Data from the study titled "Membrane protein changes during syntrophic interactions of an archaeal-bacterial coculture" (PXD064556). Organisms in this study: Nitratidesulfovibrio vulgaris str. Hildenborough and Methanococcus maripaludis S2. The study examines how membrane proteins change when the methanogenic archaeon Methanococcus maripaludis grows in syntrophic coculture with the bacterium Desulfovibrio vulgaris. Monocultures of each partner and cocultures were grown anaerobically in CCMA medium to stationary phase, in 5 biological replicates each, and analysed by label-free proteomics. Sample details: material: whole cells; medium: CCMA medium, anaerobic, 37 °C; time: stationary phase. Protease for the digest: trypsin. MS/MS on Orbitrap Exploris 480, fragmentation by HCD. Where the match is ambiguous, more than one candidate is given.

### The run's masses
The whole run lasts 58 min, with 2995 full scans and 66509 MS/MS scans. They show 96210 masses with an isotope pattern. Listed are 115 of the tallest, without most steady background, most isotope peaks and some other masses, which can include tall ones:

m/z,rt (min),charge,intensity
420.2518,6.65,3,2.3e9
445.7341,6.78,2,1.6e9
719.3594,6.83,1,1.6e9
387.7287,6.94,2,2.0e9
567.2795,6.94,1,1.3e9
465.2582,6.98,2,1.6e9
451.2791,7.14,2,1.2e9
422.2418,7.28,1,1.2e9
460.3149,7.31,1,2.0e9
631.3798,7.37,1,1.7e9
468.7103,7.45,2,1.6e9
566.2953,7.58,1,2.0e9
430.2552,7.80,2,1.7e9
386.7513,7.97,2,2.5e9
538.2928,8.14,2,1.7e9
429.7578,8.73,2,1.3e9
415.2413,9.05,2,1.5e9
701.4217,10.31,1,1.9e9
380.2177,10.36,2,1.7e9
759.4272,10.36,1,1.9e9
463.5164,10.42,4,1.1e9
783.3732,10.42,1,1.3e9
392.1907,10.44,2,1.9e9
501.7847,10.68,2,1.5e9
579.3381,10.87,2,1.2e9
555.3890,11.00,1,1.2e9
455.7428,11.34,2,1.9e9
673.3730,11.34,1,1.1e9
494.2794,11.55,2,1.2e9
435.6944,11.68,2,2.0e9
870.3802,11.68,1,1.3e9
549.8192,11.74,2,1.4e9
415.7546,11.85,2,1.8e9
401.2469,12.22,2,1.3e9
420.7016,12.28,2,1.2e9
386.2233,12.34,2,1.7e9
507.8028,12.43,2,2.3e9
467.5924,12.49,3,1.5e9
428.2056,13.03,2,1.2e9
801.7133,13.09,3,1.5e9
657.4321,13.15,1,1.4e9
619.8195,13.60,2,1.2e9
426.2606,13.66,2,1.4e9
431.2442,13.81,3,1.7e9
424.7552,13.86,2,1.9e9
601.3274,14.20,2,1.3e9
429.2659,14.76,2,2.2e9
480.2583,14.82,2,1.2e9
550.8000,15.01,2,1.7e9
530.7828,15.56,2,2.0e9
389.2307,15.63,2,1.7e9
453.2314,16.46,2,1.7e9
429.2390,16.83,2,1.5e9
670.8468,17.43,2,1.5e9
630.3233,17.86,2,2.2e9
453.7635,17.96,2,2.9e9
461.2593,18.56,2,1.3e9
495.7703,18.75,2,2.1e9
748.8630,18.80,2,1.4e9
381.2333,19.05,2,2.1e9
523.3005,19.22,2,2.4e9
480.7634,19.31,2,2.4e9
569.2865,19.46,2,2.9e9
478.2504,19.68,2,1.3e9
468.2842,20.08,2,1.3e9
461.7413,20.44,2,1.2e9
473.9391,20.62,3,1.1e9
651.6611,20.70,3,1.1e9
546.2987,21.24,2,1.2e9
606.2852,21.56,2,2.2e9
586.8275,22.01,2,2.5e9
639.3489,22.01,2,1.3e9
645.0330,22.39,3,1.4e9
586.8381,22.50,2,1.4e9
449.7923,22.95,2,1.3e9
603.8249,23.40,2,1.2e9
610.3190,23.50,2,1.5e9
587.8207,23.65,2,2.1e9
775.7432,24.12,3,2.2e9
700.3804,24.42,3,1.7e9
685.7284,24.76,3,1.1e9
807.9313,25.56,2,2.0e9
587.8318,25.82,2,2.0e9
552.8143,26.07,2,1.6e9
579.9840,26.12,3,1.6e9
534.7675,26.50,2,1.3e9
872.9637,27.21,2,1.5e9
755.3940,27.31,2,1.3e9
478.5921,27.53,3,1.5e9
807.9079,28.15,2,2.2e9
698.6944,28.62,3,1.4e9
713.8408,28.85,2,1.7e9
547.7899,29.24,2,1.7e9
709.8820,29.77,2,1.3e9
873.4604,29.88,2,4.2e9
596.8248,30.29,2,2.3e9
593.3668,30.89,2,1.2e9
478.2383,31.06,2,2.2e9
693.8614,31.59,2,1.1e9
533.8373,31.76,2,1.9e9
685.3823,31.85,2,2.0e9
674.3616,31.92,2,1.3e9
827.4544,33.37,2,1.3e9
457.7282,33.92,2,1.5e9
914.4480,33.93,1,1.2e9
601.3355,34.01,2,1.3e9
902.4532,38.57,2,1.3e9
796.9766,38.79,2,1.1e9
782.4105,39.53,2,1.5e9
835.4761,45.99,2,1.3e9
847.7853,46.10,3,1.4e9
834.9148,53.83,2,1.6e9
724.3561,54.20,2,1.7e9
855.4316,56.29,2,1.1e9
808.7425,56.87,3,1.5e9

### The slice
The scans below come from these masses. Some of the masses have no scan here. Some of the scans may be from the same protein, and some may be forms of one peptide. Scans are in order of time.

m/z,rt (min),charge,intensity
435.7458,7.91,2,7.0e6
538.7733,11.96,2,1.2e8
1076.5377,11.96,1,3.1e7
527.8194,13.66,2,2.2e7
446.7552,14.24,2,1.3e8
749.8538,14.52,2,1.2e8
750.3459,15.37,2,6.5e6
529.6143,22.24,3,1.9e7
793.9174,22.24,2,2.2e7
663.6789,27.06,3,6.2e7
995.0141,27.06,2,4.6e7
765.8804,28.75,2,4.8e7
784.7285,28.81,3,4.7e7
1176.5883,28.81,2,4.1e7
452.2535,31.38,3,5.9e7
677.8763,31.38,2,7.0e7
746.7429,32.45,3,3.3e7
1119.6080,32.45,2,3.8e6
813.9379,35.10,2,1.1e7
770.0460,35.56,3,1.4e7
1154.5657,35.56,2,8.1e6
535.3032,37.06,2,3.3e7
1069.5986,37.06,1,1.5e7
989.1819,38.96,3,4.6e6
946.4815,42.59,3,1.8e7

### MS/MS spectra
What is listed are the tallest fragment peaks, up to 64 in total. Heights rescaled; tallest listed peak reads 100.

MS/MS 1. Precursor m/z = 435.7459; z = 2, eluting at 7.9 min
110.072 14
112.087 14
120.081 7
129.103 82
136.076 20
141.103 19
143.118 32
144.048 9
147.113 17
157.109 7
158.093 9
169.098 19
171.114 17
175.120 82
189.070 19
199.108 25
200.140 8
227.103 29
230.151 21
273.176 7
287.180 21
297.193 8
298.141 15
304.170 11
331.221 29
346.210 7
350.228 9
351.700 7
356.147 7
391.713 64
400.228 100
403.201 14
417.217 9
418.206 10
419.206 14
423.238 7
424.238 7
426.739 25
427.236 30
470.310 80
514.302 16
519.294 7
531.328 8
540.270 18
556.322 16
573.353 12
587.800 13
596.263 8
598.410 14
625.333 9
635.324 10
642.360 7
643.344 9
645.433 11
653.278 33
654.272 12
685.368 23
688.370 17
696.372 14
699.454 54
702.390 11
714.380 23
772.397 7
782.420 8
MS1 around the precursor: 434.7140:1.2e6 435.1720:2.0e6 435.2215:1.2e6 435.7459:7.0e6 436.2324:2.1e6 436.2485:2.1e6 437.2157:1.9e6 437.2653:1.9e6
Proposed peptides:
- APELERR	0.99
Source protein: Glutamate synthase domain-containing protein (DVU_0671, Q72EA7, Nitratidesulfovibrio vulgaris)
Ion assignments: 112.087 imm(R-NH3), 141.103 a2, 157.109 y1-H2O, 158.093 y1-NH3, 169.098 b2, 175.120 y1, 199.108 internal-PE-CO, 227.103 internal-PE, 287.180 y4++, 298.141 b3, 331.221 y2, 351.700 y5++, 391.713 y6-NH3++, 400.228 y6++, 426.739 p-H2O++, 427.236 p-NH3++, 540.270 b5, 556.322 y4-NH3, 573.353 y4, 625.333 internal-PELER, 685.368 y5-NH3, 696.372 b6, 702.390 y5, 782.420 y6-NH3

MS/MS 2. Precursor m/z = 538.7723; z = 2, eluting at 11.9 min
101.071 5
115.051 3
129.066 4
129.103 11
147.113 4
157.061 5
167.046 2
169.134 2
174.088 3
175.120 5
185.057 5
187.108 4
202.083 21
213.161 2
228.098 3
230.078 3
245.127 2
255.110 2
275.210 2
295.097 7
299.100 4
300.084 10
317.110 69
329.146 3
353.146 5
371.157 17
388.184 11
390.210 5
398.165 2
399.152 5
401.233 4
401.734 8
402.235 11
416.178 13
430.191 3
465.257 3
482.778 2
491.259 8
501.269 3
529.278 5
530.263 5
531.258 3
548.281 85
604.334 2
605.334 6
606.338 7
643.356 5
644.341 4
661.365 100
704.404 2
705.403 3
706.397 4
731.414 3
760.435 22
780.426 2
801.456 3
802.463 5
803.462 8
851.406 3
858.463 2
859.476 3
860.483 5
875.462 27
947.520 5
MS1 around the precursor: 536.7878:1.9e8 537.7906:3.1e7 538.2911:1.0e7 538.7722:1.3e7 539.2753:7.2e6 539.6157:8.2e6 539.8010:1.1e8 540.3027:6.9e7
Proposed peptides:
- SNDVLGTTNR	0.99
Source protein: Glutamate synthase domain-containing protein (DVU_0671, Q72EA7, Nitratidesulfovibrio vulgaris)
Ion assignments: 174.088 a2, 175.120 y1, 185.057 b2-NH3, 202.083 b2, 213.161 internal-VL, 230.078 internal-ND, 299.100 b3-H2O, 300.084 b3-NH3, 317.110 b3, 329.146 internal-NDV, 388.184 a4, 390.210 y3, 398.165 b4-H2O, 399.152 b4-NH3, 416.178 b4, 491.259 y4, 530.263 p-NH3++, 531.258 y5-NH3, 548.281 y5, 643.356 y6-H2O, 644.341 y6-NH3, 661.365 y6, 760.435 y7, 875.462 y8

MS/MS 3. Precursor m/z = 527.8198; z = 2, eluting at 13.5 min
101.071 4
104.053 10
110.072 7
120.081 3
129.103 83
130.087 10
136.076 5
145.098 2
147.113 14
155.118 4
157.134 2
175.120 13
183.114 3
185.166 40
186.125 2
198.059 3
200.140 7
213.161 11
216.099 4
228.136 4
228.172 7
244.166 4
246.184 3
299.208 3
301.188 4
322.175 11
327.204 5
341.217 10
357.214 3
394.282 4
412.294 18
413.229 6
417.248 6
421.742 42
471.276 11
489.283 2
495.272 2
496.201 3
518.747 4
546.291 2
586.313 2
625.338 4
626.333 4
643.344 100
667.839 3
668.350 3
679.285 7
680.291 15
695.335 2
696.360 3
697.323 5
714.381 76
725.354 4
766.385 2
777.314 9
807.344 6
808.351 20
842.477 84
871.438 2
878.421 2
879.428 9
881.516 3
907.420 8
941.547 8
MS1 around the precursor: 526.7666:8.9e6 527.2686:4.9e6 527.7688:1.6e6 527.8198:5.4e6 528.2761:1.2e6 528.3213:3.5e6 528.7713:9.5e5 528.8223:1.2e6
Proposed peptides:
- IVKAPELER	0.99
Source protein: Glutamate synthase domain-containing protein (DVU_0671, Q72EA7, Nitratidesulfovibrio vulgaris)
Ion assignments: 175.120 y1, 185.166 a2, 200.140 internal-KA, 213.161 b2, 228.172 internal-VK, 299.208 internal-VKA, 322.175 y5++, 394.282 b4-H2O, 412.294 b4, 413.229 y7-NH3++, 417.248 y3, 421.742 y7++, 471.276 y8++, 546.291 y4, 625.338 y5-H2O, 643.344 y5, 714.381 y6, 842.477 y7, 941.547 y8

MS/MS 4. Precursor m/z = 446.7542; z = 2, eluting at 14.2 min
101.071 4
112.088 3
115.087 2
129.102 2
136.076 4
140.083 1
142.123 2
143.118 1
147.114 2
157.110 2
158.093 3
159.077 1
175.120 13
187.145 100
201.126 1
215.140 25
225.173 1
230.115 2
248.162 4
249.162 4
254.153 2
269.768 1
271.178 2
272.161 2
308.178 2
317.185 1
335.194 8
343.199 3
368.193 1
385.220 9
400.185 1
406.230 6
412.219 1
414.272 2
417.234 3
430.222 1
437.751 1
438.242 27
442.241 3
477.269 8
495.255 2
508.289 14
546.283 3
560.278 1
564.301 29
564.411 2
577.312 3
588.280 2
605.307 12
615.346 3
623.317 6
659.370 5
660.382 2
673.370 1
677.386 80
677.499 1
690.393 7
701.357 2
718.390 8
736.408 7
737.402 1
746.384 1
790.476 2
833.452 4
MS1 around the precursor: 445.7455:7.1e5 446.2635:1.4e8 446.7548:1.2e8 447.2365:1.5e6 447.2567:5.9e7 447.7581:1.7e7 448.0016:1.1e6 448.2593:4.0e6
Proposed peptides:
- RIDGYLR	0.99
Source protein: Glutamate synthase domain-containing protein (DVU_0671, Q72EA7, Nitratidesulfovibrio vulgaris)
Ion assignments: 112.088 imm(R-NH3), 136.076 imm(Y), 157.110 y1-H2O, 158.093 y1-NH3, 175.120 y1, 271.178 y2-NH3, 368.193 b3-NH3, 385.220 b3, 437.751 p-H2O++, 438.242 p-NH3++, 442.241 b4, 508.289 y4, 577.312 a5, 588.280 b5-NH3, 605.307 b5, 623.317 y5, 690.393 a6, 701.357 b6-NH3, 718.390 b6, 736.408 y6
Likely also present: TILSAASTK, 2+, precursor 446.26. Ions: 147.114 y1, 215.140 b2, 248.162 y2, 335.194 y3, 406.230 y4, 477.269 y5, 564.301 y6, 677.386 y7

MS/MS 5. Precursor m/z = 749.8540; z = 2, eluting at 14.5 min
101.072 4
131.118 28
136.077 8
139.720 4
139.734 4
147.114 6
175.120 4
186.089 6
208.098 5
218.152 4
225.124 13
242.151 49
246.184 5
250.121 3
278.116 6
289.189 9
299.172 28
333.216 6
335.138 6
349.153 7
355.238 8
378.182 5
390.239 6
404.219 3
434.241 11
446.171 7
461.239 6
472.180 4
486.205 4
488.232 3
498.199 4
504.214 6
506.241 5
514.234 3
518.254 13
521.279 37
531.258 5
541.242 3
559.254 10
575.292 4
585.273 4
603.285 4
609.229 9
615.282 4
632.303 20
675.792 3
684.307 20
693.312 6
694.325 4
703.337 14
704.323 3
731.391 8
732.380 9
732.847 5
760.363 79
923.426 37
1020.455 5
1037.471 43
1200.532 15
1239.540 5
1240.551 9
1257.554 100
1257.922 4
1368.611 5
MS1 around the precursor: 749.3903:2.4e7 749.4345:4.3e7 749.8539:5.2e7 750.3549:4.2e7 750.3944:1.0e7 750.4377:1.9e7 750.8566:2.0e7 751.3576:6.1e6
Proposed peptides:
- IQGYNYGANGGDAAK	0.99
Source protein: Glutamate synthase domain-containing protein (DVU_0671, Q72EA7, Nitratidesulfovibrio vulgaris)
Ion assignments: 101.072 imm(Q), 136.077 imm(Y), 147.114 y1, 186.089 internal-QG, 218.152 y2, 225.124 b2-NH3, 242.151 b2, 250.121 internal-YN-CO, 278.116 internal-YN, 289.189 y3, 299.172 b3, 335.138 internal-GYN, 349.153 internal-QGY, 404.219 y4, 461.239 y5, 498.199 internal-GYNY, 518.254 y6, 559.254 b5-NH3, 615.282 y7-NH3, 632.303 y7, 684.307 y14-H2O++, 693.312 y14++, 703.337 y8, 760.363 y9, 923.426 y10, 1020.455 b10-H2O, 1037.471 y11, 1200.532 y12, 1239.540 y13-H2O, 1257.554 y13

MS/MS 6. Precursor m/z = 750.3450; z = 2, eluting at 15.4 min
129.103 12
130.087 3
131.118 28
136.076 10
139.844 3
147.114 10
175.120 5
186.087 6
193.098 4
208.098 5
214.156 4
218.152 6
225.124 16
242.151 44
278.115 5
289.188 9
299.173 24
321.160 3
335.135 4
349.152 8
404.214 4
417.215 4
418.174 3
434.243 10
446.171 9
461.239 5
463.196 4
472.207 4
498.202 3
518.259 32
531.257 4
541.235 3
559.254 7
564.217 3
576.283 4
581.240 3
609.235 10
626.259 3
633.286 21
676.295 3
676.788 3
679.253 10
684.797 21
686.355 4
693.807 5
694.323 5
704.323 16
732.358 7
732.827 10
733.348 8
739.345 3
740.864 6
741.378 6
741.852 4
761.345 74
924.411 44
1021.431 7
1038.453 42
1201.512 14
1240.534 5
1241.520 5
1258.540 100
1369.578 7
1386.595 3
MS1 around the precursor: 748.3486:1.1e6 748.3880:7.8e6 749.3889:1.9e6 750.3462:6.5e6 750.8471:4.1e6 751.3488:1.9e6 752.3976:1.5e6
Against scan 5, the neutral mass is about 0.98 Da heavier. The peaks in common include that scan's b2, b3, y1, y2, y3, y4, y5 and y6. Shifted by that mass: scan 5's y7 to 633.286, y8 to 704.323, y9 to 761.345, y10 to 924.411, y11 to 1038.453.
Proposed peptides:
- IQGYNYGAN[Deamidated]GGDAAK	0.99
Source protein: Glutamate synthase domain-containing protein (DVU_0671, Q72EA7, Nitratidesulfovibrio vulgaris)
Ion assignments: 129.103 y1-H2O, 130.087 y1-NH3, 136.076 imm(Y), 147.114 y1, 186.087 internal-QG, 214.156 a2, 218.152 y2, 225.124 b2-NH3, 242.151 b2, 278.115 internal-YN, 289.188 y3, 299.173 b3, 335.135 internal-GYN, 349.152 internal-QGY, 404.214 y4, 461.239 y5, 463.196 internal-QGYN, 498.202 internal-GYNY, 518.259 y6, 559.254 b5-NH3, 576.283 b5, 633.286 y7, 684.797 y14-H2O++, 693.807 y14++, 704.323 y8, 739.345 b6, 761.345 y9, 924.411 y10, 1038.453 y11, 1201.512 y12, 1240.534 y13-H2O, 1241.520 y13-NH3, 1258.540 y13, 1369.578 y14-NH3, 1386.595 y14

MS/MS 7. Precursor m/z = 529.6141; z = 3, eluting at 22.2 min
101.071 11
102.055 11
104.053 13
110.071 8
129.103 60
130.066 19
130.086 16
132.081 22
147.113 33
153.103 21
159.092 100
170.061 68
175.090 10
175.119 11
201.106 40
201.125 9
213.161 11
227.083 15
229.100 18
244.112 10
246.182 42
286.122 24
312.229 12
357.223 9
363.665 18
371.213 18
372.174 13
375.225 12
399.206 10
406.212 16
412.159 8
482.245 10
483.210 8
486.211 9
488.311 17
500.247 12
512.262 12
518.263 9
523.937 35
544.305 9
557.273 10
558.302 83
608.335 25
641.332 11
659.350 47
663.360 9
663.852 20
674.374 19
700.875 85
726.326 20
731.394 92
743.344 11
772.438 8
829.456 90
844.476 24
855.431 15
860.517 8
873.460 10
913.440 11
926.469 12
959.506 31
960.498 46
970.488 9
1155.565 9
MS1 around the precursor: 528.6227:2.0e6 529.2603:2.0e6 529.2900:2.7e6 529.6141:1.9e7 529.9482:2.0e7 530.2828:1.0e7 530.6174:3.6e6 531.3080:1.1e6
Proposed peptides:
- WGQGAKDIGGEIEVK	0.99
Source protein: Glutamate synthase domain-containing protein (DVU_0671, Q72EA7, Nitratidesulfovibrio vulgaris)
Ion assignments: 101.071 imm(Q), 102.055 imm(E), 129.103 y1-H2O, 130.086 y1-NH3, 147.113 y1, 159.092 imm(W), 244.112 b2, 246.182 y2, 363.665 b7-NH3++, 375.225 y3, 412.159 b4-NH3, 488.311 y4, 523.937 p-NH3+++, 544.305 y10++, 608.335 y12++, 663.360 y13-H2O++, 663.852 y13-NH3++, 674.374 y6, 700.875 y14++, 726.326 b7-NH3, 731.394 y7, 743.344 b7, 844.476 y8, 959.506 y9

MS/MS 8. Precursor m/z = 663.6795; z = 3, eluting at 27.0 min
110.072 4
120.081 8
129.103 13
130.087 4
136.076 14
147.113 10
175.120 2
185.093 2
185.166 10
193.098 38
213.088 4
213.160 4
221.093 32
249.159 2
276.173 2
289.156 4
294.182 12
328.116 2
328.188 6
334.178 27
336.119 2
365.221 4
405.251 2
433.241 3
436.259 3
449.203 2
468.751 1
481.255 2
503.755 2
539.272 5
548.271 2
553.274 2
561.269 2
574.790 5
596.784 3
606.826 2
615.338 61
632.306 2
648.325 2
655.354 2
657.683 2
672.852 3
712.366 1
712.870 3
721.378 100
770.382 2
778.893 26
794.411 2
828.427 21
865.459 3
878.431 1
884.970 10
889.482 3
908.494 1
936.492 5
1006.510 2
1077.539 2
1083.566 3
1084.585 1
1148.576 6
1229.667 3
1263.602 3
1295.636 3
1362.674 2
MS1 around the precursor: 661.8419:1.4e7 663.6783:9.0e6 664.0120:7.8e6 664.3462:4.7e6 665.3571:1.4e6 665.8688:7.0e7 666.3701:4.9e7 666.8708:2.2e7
Proposed peptides:
- GYLVDPDPSRPEVQAAFK	0.99
Source protein: Glutamate synthase domain-containing protein (DVU_0671, Q72EA7, Nitratidesulfovibrio vulgaris)
Ion assignments: 120.081 imm(F), 129.103 y1-H2O, 130.087 y1-NH3, 136.076 imm(Y), 147.113 y1, 185.093 internal-PS, 185.166 internal-LV-CO, 193.098 a2, 213.088 internal-DP, 213.160 internal-LV, 221.093 b2, 276.173 y2-H2O, 294.182 y2, 328.116 internal-DPD, 328.188 internal-LVD, 334.178 b3, 365.221 y3, 436.259 y4, 548.271 b5, 553.274 internal-PDPSR, 606.826 y11-NH3++, 615.338 y11++, 672.852 y12++, 712.366 y13-H2O++, 712.870 y13-NH3++, 721.378 y13++, 770.382 y14-NH3++, 778.893 y14++, 828.427 y15++, 884.970 y16++, 889.482 y8, 1229.667 y11

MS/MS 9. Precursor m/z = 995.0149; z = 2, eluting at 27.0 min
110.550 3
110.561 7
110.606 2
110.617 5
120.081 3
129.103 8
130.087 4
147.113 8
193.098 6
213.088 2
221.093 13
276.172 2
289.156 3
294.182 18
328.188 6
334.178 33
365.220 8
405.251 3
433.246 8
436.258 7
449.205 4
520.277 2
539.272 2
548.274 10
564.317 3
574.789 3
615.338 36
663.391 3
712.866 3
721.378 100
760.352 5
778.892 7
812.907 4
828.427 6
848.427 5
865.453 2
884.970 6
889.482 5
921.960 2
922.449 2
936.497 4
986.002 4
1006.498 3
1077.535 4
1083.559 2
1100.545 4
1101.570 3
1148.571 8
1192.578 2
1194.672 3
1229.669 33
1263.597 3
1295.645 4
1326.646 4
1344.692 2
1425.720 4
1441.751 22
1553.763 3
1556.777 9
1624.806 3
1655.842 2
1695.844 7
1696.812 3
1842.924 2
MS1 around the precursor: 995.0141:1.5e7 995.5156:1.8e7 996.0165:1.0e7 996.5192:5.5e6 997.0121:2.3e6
Same neutral mass as scan 8, at another charge and at about the same time. The peaks in common include scan 8's y4, y8, y11, y11++, y13++, y14++, y15++ and y16++.
Proposed peptides:
- GYLVDPDPSRPEVQAAFK	0.99
Source protein: Glutamate synthase domain-containing protein (DVU_0671, Q72EA7, Nitratidesulfovibrio vulgaris)
Ion assignments: 120.081 imm(F), 129.103 y1-H2O, 130.087 y1-NH3, 147.113 y1, 193.098 a2, 213.088 internal-DP, 221.093 b2, 276.172 y2-H2O, 294.182 y2, 328.188 internal-LVD, 334.178 b3, 365.220 y3, 405.251 a4, 433.246 b4, 436.258 y4, 520.277 a5, 548.274 b5, 564.317 y5, 615.338 y11++, 663.391 y6, 712.866 y13-NH3++, 721.378 y13++, 760.352 b7, 778.892 y14++, 812.907 b15++, 828.427 y15++, 848.427 b16++, 884.970 y16++, 889.482 y8, 921.960 b17++, 986.002 p-H2O++, 1100.545 b10, 1229.669 y11, 1326.646 b12, 1344.692 y12, 1425.720 b13, 1441.751 y13, 1553.763 b14, 1556.777 y14, 1624.806 b15, 1655.842 y15, 1695.844 b16, 1842.924 b17

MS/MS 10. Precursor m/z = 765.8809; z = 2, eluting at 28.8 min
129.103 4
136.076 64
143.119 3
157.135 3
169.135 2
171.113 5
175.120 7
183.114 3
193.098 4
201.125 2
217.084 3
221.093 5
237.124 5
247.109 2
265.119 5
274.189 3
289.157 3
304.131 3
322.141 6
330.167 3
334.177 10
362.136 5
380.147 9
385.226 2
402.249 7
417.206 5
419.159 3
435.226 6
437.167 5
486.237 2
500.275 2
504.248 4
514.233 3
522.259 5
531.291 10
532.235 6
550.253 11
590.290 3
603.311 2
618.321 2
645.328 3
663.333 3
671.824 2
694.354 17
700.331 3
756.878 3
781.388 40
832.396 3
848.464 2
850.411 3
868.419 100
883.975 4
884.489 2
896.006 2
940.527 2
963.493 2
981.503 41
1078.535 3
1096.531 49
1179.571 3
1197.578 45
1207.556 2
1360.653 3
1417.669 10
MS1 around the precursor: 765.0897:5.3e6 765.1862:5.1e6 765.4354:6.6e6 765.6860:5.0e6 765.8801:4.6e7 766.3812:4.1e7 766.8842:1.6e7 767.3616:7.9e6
Proposed peptides:
- LGYTDLSSYEQVR	0.99
Source protein: Glutamate synthase domain-containing protein (DVU_0671, Q72EA7, Nitratidesulfovibrio vulgaris)
Ion assignments: 136.076 imm(Y), 143.119 a2, 171.113 b2, 175.120 y1, 183.114 internal-LS-H2O, 193.098 internal-GY-CO, 201.125 internal-LS, 217.084 internal-TD, 221.093 internal-GY, 237.124 internal-YT-CO, 247.109 internal-YT-H2O, 265.119 internal-YT, 274.189 y2, 304.131 internal-GYT-H2O, 322.141 internal-GYT, 330.167 internal-TDL, 334.177 b3, 362.136 internal-YTD-H2O, 380.147 internal-YTD, 402.249 y3, 435.226 b4, 437.167 internal-GYTD, 522.259 a5, 531.291 y4, 550.253 b5, 590.290 y10-H2O++, 645.328 b6-H2O, 663.333 b6, 671.824 y11-H2O++, 694.354 y5, 700.331 y12-H2O++, 756.878 p-H2O++, 781.388 y6, 850.411 y7-H2O, 868.419 y7, 963.493 y8-H2O, 981.503 y8, 1096.531 y9, 1179.571 y10-H2O, 1197.578 y10, 1360.653 y11, 1417.669 y12

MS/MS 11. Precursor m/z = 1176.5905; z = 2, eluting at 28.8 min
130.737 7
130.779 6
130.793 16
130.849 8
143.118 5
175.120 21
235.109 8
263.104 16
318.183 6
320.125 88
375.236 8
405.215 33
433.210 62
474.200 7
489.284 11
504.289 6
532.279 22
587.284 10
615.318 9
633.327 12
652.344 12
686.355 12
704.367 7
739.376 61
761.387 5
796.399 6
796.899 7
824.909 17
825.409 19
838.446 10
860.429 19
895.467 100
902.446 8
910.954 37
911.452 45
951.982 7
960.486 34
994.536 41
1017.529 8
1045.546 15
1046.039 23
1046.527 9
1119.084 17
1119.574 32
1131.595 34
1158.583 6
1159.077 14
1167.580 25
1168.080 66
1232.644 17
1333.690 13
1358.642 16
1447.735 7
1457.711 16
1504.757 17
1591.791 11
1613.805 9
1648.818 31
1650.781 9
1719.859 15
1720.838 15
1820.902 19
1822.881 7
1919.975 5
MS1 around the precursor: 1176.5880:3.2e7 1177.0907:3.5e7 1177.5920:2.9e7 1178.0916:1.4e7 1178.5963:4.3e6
Proposed peptides:
- DFGIVTAGSGNTTHVGVSYNSLR	0.99
Source protein: Glutamate synthase domain-containing protein (DVU_0671, Q72EA7, Nitratidesulfovibrio vulgaris)
Ion assignments: 175.120 y1, 235.109 a2, 263.104 b2, 318.183 internal-FGI, 320.125 b3, 375.236 y3, 405.215 a4, 433.210 b4, 489.284 y4, 532.279 b5, 615.318 b6-H2O, 633.327 b6, 652.344 y5, 686.355 b7-H2O, 704.367 b7, 739.376 y6, 761.387 b8, 796.399 y15++, 796.899 y15++ 13C, 824.909 y16++, 825.409 y16++ 13C, 838.446 y7, 860.429 y17++, 895.467 y8, 902.446 y18-NH3++, 910.954 y18++, 911.452 y18++ 13C, 951.982 y19-NH3++, 960.486 y19++, 994.536 y9, 1045.546 y21++, 1046.039 y21++ 13C, 1119.084 y22++, 1131.595 y10, 1167.580 p-H2O++, 1168.080 p-NH3++, 1232.644 y11, 1333.690 y12, 1358.642 b14, 1447.735 y13, 1457.711 b15, 1504.757 y14, 1591.791 y15, 1613.805 b17, 1648.818 y16, 1719.859 y17, 1820.902 y18, 1919.975 y19

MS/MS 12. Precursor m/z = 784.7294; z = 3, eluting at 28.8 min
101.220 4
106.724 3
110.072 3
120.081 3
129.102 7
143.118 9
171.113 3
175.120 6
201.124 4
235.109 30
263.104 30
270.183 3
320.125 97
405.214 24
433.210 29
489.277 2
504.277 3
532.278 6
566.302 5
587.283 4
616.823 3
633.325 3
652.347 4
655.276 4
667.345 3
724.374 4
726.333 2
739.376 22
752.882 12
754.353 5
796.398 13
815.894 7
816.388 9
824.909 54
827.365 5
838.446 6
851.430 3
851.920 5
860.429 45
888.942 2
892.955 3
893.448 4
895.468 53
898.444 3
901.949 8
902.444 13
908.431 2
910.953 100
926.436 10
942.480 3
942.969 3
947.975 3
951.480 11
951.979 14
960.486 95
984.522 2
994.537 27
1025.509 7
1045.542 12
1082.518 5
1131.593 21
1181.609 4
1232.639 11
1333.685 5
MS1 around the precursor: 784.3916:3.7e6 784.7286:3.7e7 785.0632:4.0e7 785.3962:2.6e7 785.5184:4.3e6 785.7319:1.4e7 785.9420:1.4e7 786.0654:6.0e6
The same neutral mass as scan 11, in a different charge state and at about the same time. The peaks in common include scan 11's y11, y12, y15++, y16++, y17++, y18++, y19++ and y21++.
Proposed peptides:
- DFGIVTAGSGNTTHVGVSYNSLR	0.99
Source protein: Glutamate synthase domain-containing protein (DVU_0671, Q72EA7, Nitratidesulfovibrio vulgaris)
Ion assignments: 110.072 imm(H), 120.081 imm(F), 143.118 internal-GI-CO, 171.113 internal-GI, 175.120 y1, 201.124 internal-VT, 235.109 a2, 263.104 b2, 270.183 internal-GIV, 320.125 b3, 405.214 a4, 433.210 b4, 489.277 y4, 532.278 b5, 566.302 y10++, 616.823 y11++, 633.325 b6, 652.347 y5, 667.345 y12++, 724.374 y13++, 739.376 y6, 752.882 y14++, 796.398 y15++, 816.388 y16-NH3++, 824.909 y16++, 838.446 y7, 851.430 y17-H2O++, 851.920 y17-NH3++, 860.429 y17++, 895.468 y8, 901.949 y18-H2O++, 902.444 y18-NH3++, 910.953 y18++, 951.480 y19-H2O++, 951.979 y19-NH3++, 960.486 y19++, 994.537 y9, 1045.542 y21++, 1131.593 y10, 1232.639 y11, 1333.685 y12

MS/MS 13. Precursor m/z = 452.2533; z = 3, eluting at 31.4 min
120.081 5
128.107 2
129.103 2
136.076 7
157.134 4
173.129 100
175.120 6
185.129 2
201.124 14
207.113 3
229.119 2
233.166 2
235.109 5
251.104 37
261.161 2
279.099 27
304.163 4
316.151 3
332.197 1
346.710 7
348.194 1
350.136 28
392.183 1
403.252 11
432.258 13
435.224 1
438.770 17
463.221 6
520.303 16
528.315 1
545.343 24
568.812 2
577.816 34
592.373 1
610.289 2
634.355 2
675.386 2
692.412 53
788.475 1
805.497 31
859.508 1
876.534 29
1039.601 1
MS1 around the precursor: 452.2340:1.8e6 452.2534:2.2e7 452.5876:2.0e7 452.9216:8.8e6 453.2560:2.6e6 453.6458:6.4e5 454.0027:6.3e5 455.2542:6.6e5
Proposed peptides:
- SLDYALFLKER	0.99
Source protein: Glutamate synthase domain-containing protein (DVU_0671, Q72EA7, Nitratidesulfovibrio vulgaris)
Ion assignments: 120.081 imm(F), 136.076 imm(Y), 157.134 internal-AL-CO, 173.129 a2, 175.120 y1, 185.129 internal-AL, 201.124 b2, 207.113 internal-YA-CO, 229.119 internal-LD, 233.166 internal-LF-CO, 235.109 internal-YA, 251.104 internal-DY-CO, 261.161 internal-LF, 279.099 internal-DY, 304.163 y2, 316.151 b3, 332.197 internal-ALF, 346.710 y5++, 348.194 internal-YAL, 350.136 internal-DYA, 392.183 internal-LDY, 403.252 y6++, 432.258 y3, 438.770 y7++, 463.221 internal-LDYA, 520.303 y8++, 528.315 y4-NH3, 545.343 y4, 568.812 y9-H2O++, 577.816 y9++, 634.355 y10++, 675.386 y5-NH3, 692.412 y5, 788.475 y6-NH3, 805.497 y6, 859.508 y7-NH3, 876.534 y7, 1039.601 y8

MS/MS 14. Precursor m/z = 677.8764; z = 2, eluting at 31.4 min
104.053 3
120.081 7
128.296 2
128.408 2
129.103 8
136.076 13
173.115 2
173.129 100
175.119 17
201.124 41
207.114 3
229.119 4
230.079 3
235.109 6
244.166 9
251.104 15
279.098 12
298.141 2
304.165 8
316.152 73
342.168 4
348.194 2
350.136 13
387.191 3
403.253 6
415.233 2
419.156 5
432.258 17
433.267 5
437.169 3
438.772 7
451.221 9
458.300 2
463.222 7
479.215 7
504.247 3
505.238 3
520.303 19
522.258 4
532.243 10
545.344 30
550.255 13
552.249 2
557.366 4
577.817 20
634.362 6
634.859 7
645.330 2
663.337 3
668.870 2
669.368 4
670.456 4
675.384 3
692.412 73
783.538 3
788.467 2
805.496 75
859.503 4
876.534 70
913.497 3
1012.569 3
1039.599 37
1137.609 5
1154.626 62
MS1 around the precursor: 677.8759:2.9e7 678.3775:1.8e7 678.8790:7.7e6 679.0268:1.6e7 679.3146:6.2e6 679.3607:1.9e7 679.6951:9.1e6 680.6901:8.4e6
The same neutral mass as scan 13, at another charge and at about the same time. The peaks in common include that scan's y6, y6++, y7, y7++, y8, y8++, y9++ and y10++.
Proposed peptides:
- SLDYALFLKER	0.99
Source protein: Glutamate synthase domain-containing protein (DVU_0671, Q72EA7, Nitratidesulfovibrio vulgaris)
Ion assignments: 120.081 imm(F), 136.076 imm(Y), 173.129 a2, 175.119 y1, 201.124 b2, 207.114 internal-YA-CO, 229.119 internal-LD, 235.109 internal-YA, 251.104 internal-DY-CO, 279.098 internal-DY, 298.141 b3-H2O, 304.165 y2, 316.152 b3, 348.194 internal-YAL, 350.136 internal-DYA, 403.253 y6++, 415.233 y3-NH3, 432.258 y3, 438.772 y7++, 451.221 a4, 463.222 internal-LDYA, 479.215 b4, 520.303 y8++, 522.258 a5, 532.243 b5-H2O, 545.344 y4, 550.255 b5, 577.817 y9++, 634.362 y10++, 634.859 y10++ 13C, 645.330 b6-H2O, 663.337 b6, 668.870 p-H2O++, 669.368 p-NH3++, 675.384 y5-NH3, 692.412 y5, 788.467 y6-NH3, 805.496 y6, 859.503 y7-NH3, 876.534 y7, 1039.599 y8, 1137.609 y9-NH3, 1154.626 y9

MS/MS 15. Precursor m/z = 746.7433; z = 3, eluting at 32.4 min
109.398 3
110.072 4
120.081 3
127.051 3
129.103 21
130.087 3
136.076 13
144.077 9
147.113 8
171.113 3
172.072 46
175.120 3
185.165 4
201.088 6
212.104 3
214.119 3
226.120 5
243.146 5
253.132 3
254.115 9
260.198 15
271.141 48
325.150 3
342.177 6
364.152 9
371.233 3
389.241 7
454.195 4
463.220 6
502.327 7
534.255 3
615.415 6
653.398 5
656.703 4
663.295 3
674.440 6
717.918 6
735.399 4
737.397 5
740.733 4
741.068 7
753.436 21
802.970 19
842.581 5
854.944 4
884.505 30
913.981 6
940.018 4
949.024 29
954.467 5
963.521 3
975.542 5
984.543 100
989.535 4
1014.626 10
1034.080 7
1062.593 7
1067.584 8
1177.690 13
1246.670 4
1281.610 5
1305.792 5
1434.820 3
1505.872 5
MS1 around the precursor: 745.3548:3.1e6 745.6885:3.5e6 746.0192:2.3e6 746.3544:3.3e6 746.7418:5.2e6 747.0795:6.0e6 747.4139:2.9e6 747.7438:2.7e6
Proposed peptides:
- NGVAEYVAEKYGDKVIIELK	0.99
Source protein: Glutamate synthase domain-containing protein (DVU_0671, Q72EA7, Nitratidesulfovibrio vulgaris)
Ion assignments: 129.103 y1-H2O, 130.087 y1-NH3, 136.076 imm(Y), 144.077 a2, 147.113 y1, 171.113 internal-VA, 172.072 b2, 201.088 internal-AE, 243.146 a3, 253.132 b3-H2O, 254.115 b3-NH3, 260.198 y2, 271.141 b3, 325.150 b4-NH3, 342.177 b4, 364.152 internal-AEY, 371.233 y3-H2O, 389.241 y3, 454.195 b5-NH3, 463.220 internal-VAEY, 502.327 y4, 615.415 y5, 653.398 y11++, 656.703 y17+++, 717.918 y12++, 740.733 p-H2O+++, 741.068 p-NH3+++, 753.436 y13++, 802.970 y14++, 842.581 y7, 884.505 y15++, 940.018 y16-H2O++, 949.024 y16++, 975.542 y17-H2O++, 984.543 y17++, 1014.626 y9, 1034.080 y18++, 1062.593 y19++, 1177.690 y10, 1281.610 b12, 1305.792 y11, 1434.820 y12, 1505.872 y13

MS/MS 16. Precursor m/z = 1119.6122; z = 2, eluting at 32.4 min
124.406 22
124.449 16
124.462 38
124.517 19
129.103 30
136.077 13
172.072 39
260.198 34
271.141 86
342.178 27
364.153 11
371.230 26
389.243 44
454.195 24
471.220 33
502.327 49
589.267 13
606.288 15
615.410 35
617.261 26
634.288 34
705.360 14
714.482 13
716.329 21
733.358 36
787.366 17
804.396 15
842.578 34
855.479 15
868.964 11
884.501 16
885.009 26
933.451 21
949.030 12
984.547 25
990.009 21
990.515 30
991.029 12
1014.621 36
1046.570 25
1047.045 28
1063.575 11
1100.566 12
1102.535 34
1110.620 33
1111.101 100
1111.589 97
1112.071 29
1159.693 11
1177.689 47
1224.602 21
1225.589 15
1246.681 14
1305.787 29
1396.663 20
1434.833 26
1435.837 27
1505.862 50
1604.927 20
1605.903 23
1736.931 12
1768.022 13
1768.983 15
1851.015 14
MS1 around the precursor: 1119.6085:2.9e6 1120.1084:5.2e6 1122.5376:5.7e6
The same neutral mass as scan 15, at another charge and at about the same time. The peaks in common include scan 15's y9, y10, y11, y12, y13, y15++, y16++ and y17++.
Proposed peptides:
- NGVAEYVAEKYGDKVIIELK	0.99
Source protein: Glutamate synthase domain-containing protein (DVU_0671, Q72EA7, Nitratidesulfovibrio vulgaris)
Ion assignments: 129.103 y1-H2O, 136.077 imm(Y), 172.072 b2, 260.198 y2, 271.141 b3, 342.178 b4, 364.153 internal-AEY, 371.230 y3-H2O, 389.243 y3, 454.195 b5-NH3, 471.220 b5, 502.327 y4, 606.288 a6, 615.410 y5, 617.261 b6-NH3, 634.288 b6, 705.360 a7, 714.482 y6, 716.329 b7-NH3, 733.358 b7, 787.366 b8-NH3, 804.396 b8, 842.578 y7, 868.964 b16++, 884.501 y15++, 885.009 y15++ 13C, 933.451 b9, 949.030 y16++, 984.547 y17++, 990.009 b18++, 990.515 b18++ 13C, 1014.621 y9, 1046.570 b19++, 1110.620 p-H2O++, 1111.101 p-NH3++, 1159.693 y10-H2O, 1177.689 y10, 1224.602 b11, 1305.787 y11, 1396.663 b13, 1434.833 y12, 1435.837 y12 13C, 1505.862 y13, 1604.927 y14, 1768.022 y15

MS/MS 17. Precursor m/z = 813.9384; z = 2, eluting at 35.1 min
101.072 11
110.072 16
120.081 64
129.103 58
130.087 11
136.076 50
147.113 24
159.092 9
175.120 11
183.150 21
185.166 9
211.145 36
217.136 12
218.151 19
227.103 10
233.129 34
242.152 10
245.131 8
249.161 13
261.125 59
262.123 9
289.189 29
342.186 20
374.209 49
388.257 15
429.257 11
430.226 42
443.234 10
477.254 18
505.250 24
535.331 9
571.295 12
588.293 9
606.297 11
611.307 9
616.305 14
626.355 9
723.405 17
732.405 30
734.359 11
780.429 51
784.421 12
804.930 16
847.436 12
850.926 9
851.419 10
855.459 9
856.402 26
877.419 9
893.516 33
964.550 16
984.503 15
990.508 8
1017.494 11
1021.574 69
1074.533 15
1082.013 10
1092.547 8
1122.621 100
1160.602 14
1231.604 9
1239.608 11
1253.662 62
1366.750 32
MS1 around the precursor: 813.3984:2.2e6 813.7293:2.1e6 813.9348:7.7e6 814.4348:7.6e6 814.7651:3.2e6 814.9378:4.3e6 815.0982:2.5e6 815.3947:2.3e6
Proposed peptides:
- YPLMTGALGSTFVAAK	0.99
Source protein: Glutamate synthase domain-containing protein (DVU_0671, Q72EA7, Nitratidesulfovibrio vulgaris)
Ion assignments: 120.081 imm(F), 129.103 y1-H2O, 130.087 y1-NH3, 136.076 imm(Y), 147.113 y1, 183.150 internal-PL-CO, 211.145 internal-PL, 217.136 internal-LM-CO, 218.151 y2, 233.129 a2, 242.152 internal-GAL, 245.131 internal-LM, 261.125 b2, 289.189 y3, 342.186 internal-PLM, 374.209 b3, 388.257 y4, 443.234 internal-PLMT, 477.254 a4, 505.250 b4, 535.331 y5, 571.295 internal-PLMTGA, 588.293 b5-H2O, 606.297 b5, 723.405 y7, 732.405 y15++, 734.359 b7, 780.429 y8, 804.930 p-H2O++, 847.436 b8, 893.516 y9, 964.550 y10, 1021.574 y11, 1074.533 b11-H2O, 1092.547 b11, 1122.621 y12, 1239.608 b12, 1253.662 y13, 1366.750 y14

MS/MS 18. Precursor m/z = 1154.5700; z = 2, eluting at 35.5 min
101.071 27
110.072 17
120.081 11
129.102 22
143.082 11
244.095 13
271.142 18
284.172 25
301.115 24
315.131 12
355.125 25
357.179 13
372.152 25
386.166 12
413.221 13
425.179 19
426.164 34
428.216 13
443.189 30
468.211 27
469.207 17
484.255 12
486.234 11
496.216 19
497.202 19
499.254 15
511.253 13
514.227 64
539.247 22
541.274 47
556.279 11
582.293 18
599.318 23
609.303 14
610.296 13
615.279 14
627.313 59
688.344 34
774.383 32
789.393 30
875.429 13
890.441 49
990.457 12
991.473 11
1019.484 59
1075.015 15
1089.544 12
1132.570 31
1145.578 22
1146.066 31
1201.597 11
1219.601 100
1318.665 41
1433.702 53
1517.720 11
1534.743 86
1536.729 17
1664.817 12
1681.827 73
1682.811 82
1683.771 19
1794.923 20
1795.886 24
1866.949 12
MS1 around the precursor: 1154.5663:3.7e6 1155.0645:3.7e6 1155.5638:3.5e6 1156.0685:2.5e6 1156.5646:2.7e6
Proposed peptides:
- AAQGDALFTDVSLETTFGAEHK	0.99
Source protein: Glutamate synthase domain-containing protein (DVU_0671, Q72EA7, Nitratidesulfovibrio vulgaris)
Ion assignments: 101.071 imm(Q), 110.072 imm(H), 120.081 imm(F), 129.102 y1-H2O, 143.082 b2, 244.095 internal-GDA, 271.142 b3, 284.172 y2, 301.115 internal-QGD, 357.179 internal-GDAL, 372.152 internal-AQGD, 413.221 y3, 425.179 b5-H2O, 426.164 b5-NH3, 443.189 b5, 484.255 y4, 486.234 a6, 496.216 b6-H2O, 497.202 b6-NH3, 514.227 b6, 541.274 y5, 599.318 a7, 609.303 b7-H2O, 627.313 b7, 688.344 y6, 774.383 b8, 789.393 y7, 875.429 b9, 890.441 y8, 990.457 b10, 1019.484 y9, 1075.015 y20-NH3++, 1132.570 y10, 1201.597 y11-H2O, 1219.601 y11, 1318.665 y12, 1433.702 y13, 1517.720 y14-NH3, 1534.743 y14, 1681.827 y15

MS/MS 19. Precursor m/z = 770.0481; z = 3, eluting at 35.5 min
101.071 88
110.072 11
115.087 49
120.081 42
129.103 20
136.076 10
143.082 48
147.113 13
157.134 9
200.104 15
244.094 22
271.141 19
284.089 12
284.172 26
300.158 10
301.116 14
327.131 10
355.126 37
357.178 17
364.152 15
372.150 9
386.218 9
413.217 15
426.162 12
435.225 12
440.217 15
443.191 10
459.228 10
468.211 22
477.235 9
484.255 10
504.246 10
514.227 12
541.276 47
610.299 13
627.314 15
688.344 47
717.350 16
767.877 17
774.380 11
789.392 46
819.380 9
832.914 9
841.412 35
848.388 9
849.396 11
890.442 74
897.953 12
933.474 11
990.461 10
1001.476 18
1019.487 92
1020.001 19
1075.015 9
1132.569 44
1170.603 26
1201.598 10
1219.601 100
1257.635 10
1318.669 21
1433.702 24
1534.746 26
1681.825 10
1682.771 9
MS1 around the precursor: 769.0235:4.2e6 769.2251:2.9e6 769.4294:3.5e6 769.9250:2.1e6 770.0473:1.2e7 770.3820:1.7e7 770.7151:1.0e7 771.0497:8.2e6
The same neutral mass as scan 18, in a different charge state and at about the same time. Recurring here: scan 18's y8, y9, y10, y11, y12, y13, y14 and y15.
Proposed peptides:
- AAQGDALFTDVSLETTFGAEHK	0.99
Source protein: Glutamate synthase domain-containing protein (DVU_0671, Q72EA7, Nitratidesulfovibrio vulgaris)
Ion assignments: 101.071 imm(Q), 110.072 imm(H), 115.087 a2, 120.081 imm(F), 129.103 y1-H2O, 143.082 b2, 147.113 y1, 200.104 internal-AQ, 244.094 internal-GDA, 271.141 b3, 284.172 y2, 300.158 internal-DAL, 301.116 internal-QGD, 357.178 internal-GDAL, 364.152 internal-FTD, 372.150 internal-AQGD, 413.217 y3, 426.162 b5-NH3, 443.191 b5, 477.235 internal-LFTD, 484.255 y4, 514.227 b6, 541.276 y5, 610.299 y11++, 627.314 b7, 688.344 y6, 717.350 y13++, 767.877 y14++, 774.380 b8, 789.392 y7, 841.412 y15++, 890.442 y8, 897.953 y16++, 933.474 y17++, 990.461 b10, 1001.476 y9-H2O, 1019.487 y9, 1075.015 y20-NH3++, 1132.569 y10, 1201.598 y11-H2O, 1219.601 y11, 1318.669 y12, 1433.702 y13, 1534.746 y14, 1681.825 y15

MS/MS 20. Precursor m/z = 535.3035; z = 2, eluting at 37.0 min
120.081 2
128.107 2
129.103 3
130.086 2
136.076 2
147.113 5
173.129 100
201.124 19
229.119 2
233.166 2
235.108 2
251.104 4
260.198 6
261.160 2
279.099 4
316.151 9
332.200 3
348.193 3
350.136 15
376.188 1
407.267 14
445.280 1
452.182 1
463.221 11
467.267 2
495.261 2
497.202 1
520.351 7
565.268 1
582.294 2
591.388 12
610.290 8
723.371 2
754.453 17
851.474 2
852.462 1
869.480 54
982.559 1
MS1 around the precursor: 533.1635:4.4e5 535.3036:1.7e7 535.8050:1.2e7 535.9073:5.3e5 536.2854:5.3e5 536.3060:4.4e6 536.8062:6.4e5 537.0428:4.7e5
Compared with scan 13, this peptide measures about 285.15 Da lighter. Recurring here: that scan's b2 and b3. Moved by the same mass: that scan's y3 to 147.113 (y1 here), y4 to 260.198 (y2 here), y5 to 407.267 (y3 here), y6 to 520.351 (y4 here), y7 to 591.388 (y5 here).
Proposed peptides:
- SLDYALFLK	0.99
Source protein: Glutamate synthase domain-containing protein (DVU_0671, Q72EA7, Nitratidesulfovibrio vulgaris)
Ion assignments: 120.081 imm(F), 129.103 y1-H2O, 130.086 y1-NH3, 136.076 imm(Y), 147.113 y1, 173.129 a2, 201.124 b2, 229.119 internal-LD, 233.166 internal-LF-CO, 235.108 internal-YA, 251.104 internal-DY-CO, 260.198 y2, 261.160 internal-LF, 279.099 internal-DY, 316.151 b3, 332.200 internal-ALF, 348.193 internal-YAL, 350.136 internal-DYA, 407.267 y3, 445.280 internal-ALFL, 463.221 internal-LDYA, 495.261 internal-YALF, 520.351 y4, 591.388 y5, 754.453 y6, 851.474 y7-H2O, 869.480 y7, 982.559 y8

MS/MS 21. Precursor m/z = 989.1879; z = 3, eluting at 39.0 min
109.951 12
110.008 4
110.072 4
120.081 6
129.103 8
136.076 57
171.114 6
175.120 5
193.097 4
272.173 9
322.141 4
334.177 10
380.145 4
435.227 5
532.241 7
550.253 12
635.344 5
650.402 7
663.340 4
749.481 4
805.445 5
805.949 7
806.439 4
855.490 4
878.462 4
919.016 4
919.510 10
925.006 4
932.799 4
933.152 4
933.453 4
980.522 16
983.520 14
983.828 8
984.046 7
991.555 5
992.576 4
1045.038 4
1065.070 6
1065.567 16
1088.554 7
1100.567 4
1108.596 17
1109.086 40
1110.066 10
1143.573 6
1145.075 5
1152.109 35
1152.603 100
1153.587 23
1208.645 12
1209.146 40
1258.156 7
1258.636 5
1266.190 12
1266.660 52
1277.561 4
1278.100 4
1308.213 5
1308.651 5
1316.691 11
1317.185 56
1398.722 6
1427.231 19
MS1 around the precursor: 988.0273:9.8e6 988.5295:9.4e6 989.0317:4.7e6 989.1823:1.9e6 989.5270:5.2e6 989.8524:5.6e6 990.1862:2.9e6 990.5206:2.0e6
Against scan 10, this peptide measures about 1434.79 Da heavier. The peaks in common include that scan's b2, b3, b4, b5 and b6.
Proposed peptides:
- LGYTDLSSYEQVRESFVNQVAYLRK	0.90
Source protein: Glutamate synthase domain-containing protein (DVU_0671, Q72EA7, Nitratidesulfovibrio vulgaris)
Ion assignments: 120.081 imm(F), 129.103 y1-H2O, 136.076 imm(Y), 171.114 b2, 322.141 internal-GYT, 334.177 b3, 380.145 internal-YTD, 435.227 b4, 532.241 b5-H2O, 550.253 b5, 635.344 a6, 650.402 y5, 663.340 b6, 749.481 y6, 805.445 y13++, 805.949 y13++ 13C, 919.016 y15++, 983.520 y16++, 991.555 y8, 1065.070 y17++, 1108.596 y18++, 1143.573 y19-NH3++, 1152.109 y19++, 1208.645 y20++, 1316.691 y22++

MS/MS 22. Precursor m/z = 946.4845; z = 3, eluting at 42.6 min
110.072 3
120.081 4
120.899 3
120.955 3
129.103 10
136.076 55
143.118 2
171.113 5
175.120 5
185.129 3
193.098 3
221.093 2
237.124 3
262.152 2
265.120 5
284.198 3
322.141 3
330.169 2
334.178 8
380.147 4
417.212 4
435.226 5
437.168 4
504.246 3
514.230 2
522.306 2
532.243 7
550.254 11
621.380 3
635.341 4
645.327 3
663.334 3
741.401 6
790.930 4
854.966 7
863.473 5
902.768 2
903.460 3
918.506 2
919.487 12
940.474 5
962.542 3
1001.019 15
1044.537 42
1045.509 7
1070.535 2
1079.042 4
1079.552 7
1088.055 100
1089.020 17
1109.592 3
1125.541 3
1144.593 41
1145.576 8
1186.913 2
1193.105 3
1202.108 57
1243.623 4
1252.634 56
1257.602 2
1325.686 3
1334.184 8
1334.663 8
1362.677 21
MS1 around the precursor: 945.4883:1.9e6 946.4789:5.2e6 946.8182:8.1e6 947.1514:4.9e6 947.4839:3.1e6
Against scan 21, this peptide measures about 128.11 Da lighter. Recurring here: scan 21's b2, b3, b4, b5 and b6. Shifted by that mass, divided by the ion's charge: that scan's y5 to 522.306 (y4 here), y6 to 621.380 (y5 here), y13++ to 741.401 (y12++ here), y15++ to 854.966 (y14++ here), y17++ to 1001.019 (y16++ here).
Proposed peptides:
- LGYTDLSSYEQVRESFVNQVAYLR	0.99
Source protein: Glutamate synthase domain-containing protein (DVU_0671, Q72EA7, Nitratidesulfovibrio vulgaris)
Ion assignments: 120.081 imm(F), 136.076 imm(Y), 143.118 a2, 171.113 b2, 175.120 y1, 193.098 internal-GY-CO, 221.093 internal-GY, 237.124 internal-YT-CO, 265.120 internal-YT, 322.141 internal-GYT, 330.169 internal-TDL, 334.178 b3, 380.147 internal-YTD, 417.212 b4-H2O, 435.226 b4, 437.168 internal-GYTD, 522.306 y4, 532.243 b5-H2O, 550.254 b5, 621.380 y5, 635.341 a6, 645.327 b6-H2O, 663.334 b6, 741.401 y12++, 790.930 y13++, 854.966 y14++, 863.473 y7, 919.487 y15++, 940.474 p-H2O+++, 962.542 y8, 1001.019 y16++, 1044.537 y17++, 1079.042 y18-H2O++, 1079.552 y18-NH3++, 1088.055 y18++, 1144.593 y19++, 1193.105 y20-H2O++, 1202.108 y20++, 1243.623 y21-H2O++, 1252.634 y21++, 1325.686 y11, 1362.677 y23++

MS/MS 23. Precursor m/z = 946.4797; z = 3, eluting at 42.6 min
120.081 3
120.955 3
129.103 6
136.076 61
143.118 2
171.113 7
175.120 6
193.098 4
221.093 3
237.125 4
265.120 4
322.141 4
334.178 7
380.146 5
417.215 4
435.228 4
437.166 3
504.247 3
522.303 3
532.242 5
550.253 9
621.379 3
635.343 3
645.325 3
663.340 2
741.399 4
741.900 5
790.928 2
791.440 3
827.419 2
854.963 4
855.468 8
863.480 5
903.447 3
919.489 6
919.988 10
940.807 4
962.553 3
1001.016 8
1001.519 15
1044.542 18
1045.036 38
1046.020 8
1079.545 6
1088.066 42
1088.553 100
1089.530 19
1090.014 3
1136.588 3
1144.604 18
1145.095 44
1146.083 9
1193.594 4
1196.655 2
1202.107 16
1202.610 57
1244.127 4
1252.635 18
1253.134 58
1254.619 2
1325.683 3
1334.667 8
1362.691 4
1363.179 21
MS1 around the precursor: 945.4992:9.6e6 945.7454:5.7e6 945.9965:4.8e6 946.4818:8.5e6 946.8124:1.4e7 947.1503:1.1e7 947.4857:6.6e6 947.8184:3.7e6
The same precursor as scan 22 and at about the same time. Recurring here: that scan's y15++, y16++, y17++, y18++, y19++, y20++, y21++ and y23++.
Proposed peptides:
- LGYTDLSSYEQVRESFVNQVAYLR	0.99
Source protein: Glutamate synthase domain-containing protein (DVU_0671, Q72EA7, Nitratidesulfovibrio vulgaris)
Ion assignments: 120.081 imm(F), 136.076 imm(Y), 143.118 a2, 171.113 b2, 175.120 y1, 322.141 internal-GYT, 334.178 b3, 380.146 internal-YTD, 417.215 b4-H2O, 435.228 b4, 522.303 y4, 532.242 b5-H2O, 550.253 b5, 621.379 y5, 635.343 a6, 645.325 b6-H2O, 663.340 b6, 741.399 y12++, 741.900 y12++ 13C, 790.928 y13++, 854.963 y14++, 863.480 y7, 919.489 y15++, 919.988 y15++ 13C, 940.807 p-NH3+++, 962.553 y8, 1001.016 y16++, 1001.519 y16++ 13C, 1044.542 y17++, 1045.036 y17++ 13C, 1079.545 y18-NH3++, 1088.066 y18++, 1144.604 y19++, 1193.594 y20-NH3++, 1196.655 y10, 1202.107 y20++, 1244.127 y21-NH3++, 1252.635 y21++, 1325.683 y11, 1362.691 y23++

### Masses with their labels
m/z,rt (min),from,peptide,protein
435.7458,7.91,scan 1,APELERR,Glutamate synthase domain-containing protein (Q72EA7)
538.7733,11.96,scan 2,SNDVLGTTNR,Glutamate synthase domain-containing protein (Q72EA7)
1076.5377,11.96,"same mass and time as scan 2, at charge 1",SNDVLGTTNR,Glutamate synthase domain-containing protein (Q72EA7)
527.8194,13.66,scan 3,IVKAPELER,Glutamate synthase domain-containing protein (Q72EA7)
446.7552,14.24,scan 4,RIDGYLR,Glutamate synthase domain-containing protein (Q72EA7)
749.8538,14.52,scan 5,IQGYNYGANGGDAAK,Glutamate synthase domain-containing protein (Q72EA7)
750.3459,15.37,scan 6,IQGYNYGAN[Deamidated]GGDAAK,Glutamate synthase domain-containing protein (Q72EA7)
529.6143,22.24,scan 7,WGQGAKDIGGEIEVK,Glutamate synthase domain-containing protein (Q72EA7)
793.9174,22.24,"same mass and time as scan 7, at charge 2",WGQGAKDIGGEIEVK,Glutamate synthase domain-containing protein (Q72EA7)
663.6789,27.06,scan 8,GYLVDPDPSRPEVQAAFK,Glutamate synthase domain-containing protein (Q72EA7)
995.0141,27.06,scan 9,GYLVDPDPSRPEVQAAFK,Glutamate synthase domain-containing protein (Q72EA7)
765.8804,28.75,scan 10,LGYTDLSSYEQVR,Glutamate synthase domain-containing protein (Q72EA7)
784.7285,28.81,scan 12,DFGIVTAGSGNTTHVGVSYNSLR,Glutamate synthase domain-containing protein (Q72EA7)
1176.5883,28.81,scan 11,DFGIVTAGSGNTTHVGVSYNSLR,Glutamate synthase domain-containing protein (Q72EA7)
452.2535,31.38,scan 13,SLDYALFLKER,Glutamate synthase domain-containing protein (Q72EA7)
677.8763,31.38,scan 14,SLDYALFLKER,Glutamate synthase domain-containing protein (Q72EA7)
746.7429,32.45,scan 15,NGVAEYVAEKYGDKVIIELK,Glutamate synthase domain-containing protein (Q72EA7)
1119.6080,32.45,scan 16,NGVAEYVAEKYGDKVIIELK,Glutamate synthase domain-containing protein (Q72EA7)
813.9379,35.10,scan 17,YPLMTGALGSTFVAAK,Glutamate synthase domain-containing protein (Q72EA7)
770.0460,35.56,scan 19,AAQGDALFTDVSLETTFGAEHK,Glutamate synthase domain-containing protein (Q72EA7)
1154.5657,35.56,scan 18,AAQGDALFTDVSLETTFGAEHK,Glutamate synthase domain-containing protein (Q72EA7)
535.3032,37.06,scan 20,SLDYALFLK,Glutamate synthase domain-containing protein (Q72EA7)
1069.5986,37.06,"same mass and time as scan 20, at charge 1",SLDYALFLK,Glutamate synthase domain-containing protein (Q72EA7)
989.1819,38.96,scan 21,LGYTDLSSYEQVRESFVNQVAYLRK,Glutamate synthase domain-containing protein (Q72EA7)
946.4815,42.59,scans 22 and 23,LGYTDLSSYEQVRESFVNQVAYLR,Glutamate synthase domain-containing protein (Q72EA7)

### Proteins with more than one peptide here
- Scans 1, 2, 3, 4, 5, 6, 7, 8, 9, 10, 11, 12, 13, 14, 15, 16, 17, 18, 19, 20, 21, 22 and 23: 16 peptides of Glutamate synthase domain-containing protein (DVU_0671, Q72EA7, Nitratidesulfovibrio vulgaris). These scans cover residues 7-16, 53-112, 117-132, 168-183, 202-265 and 278-302 of its 545 residues.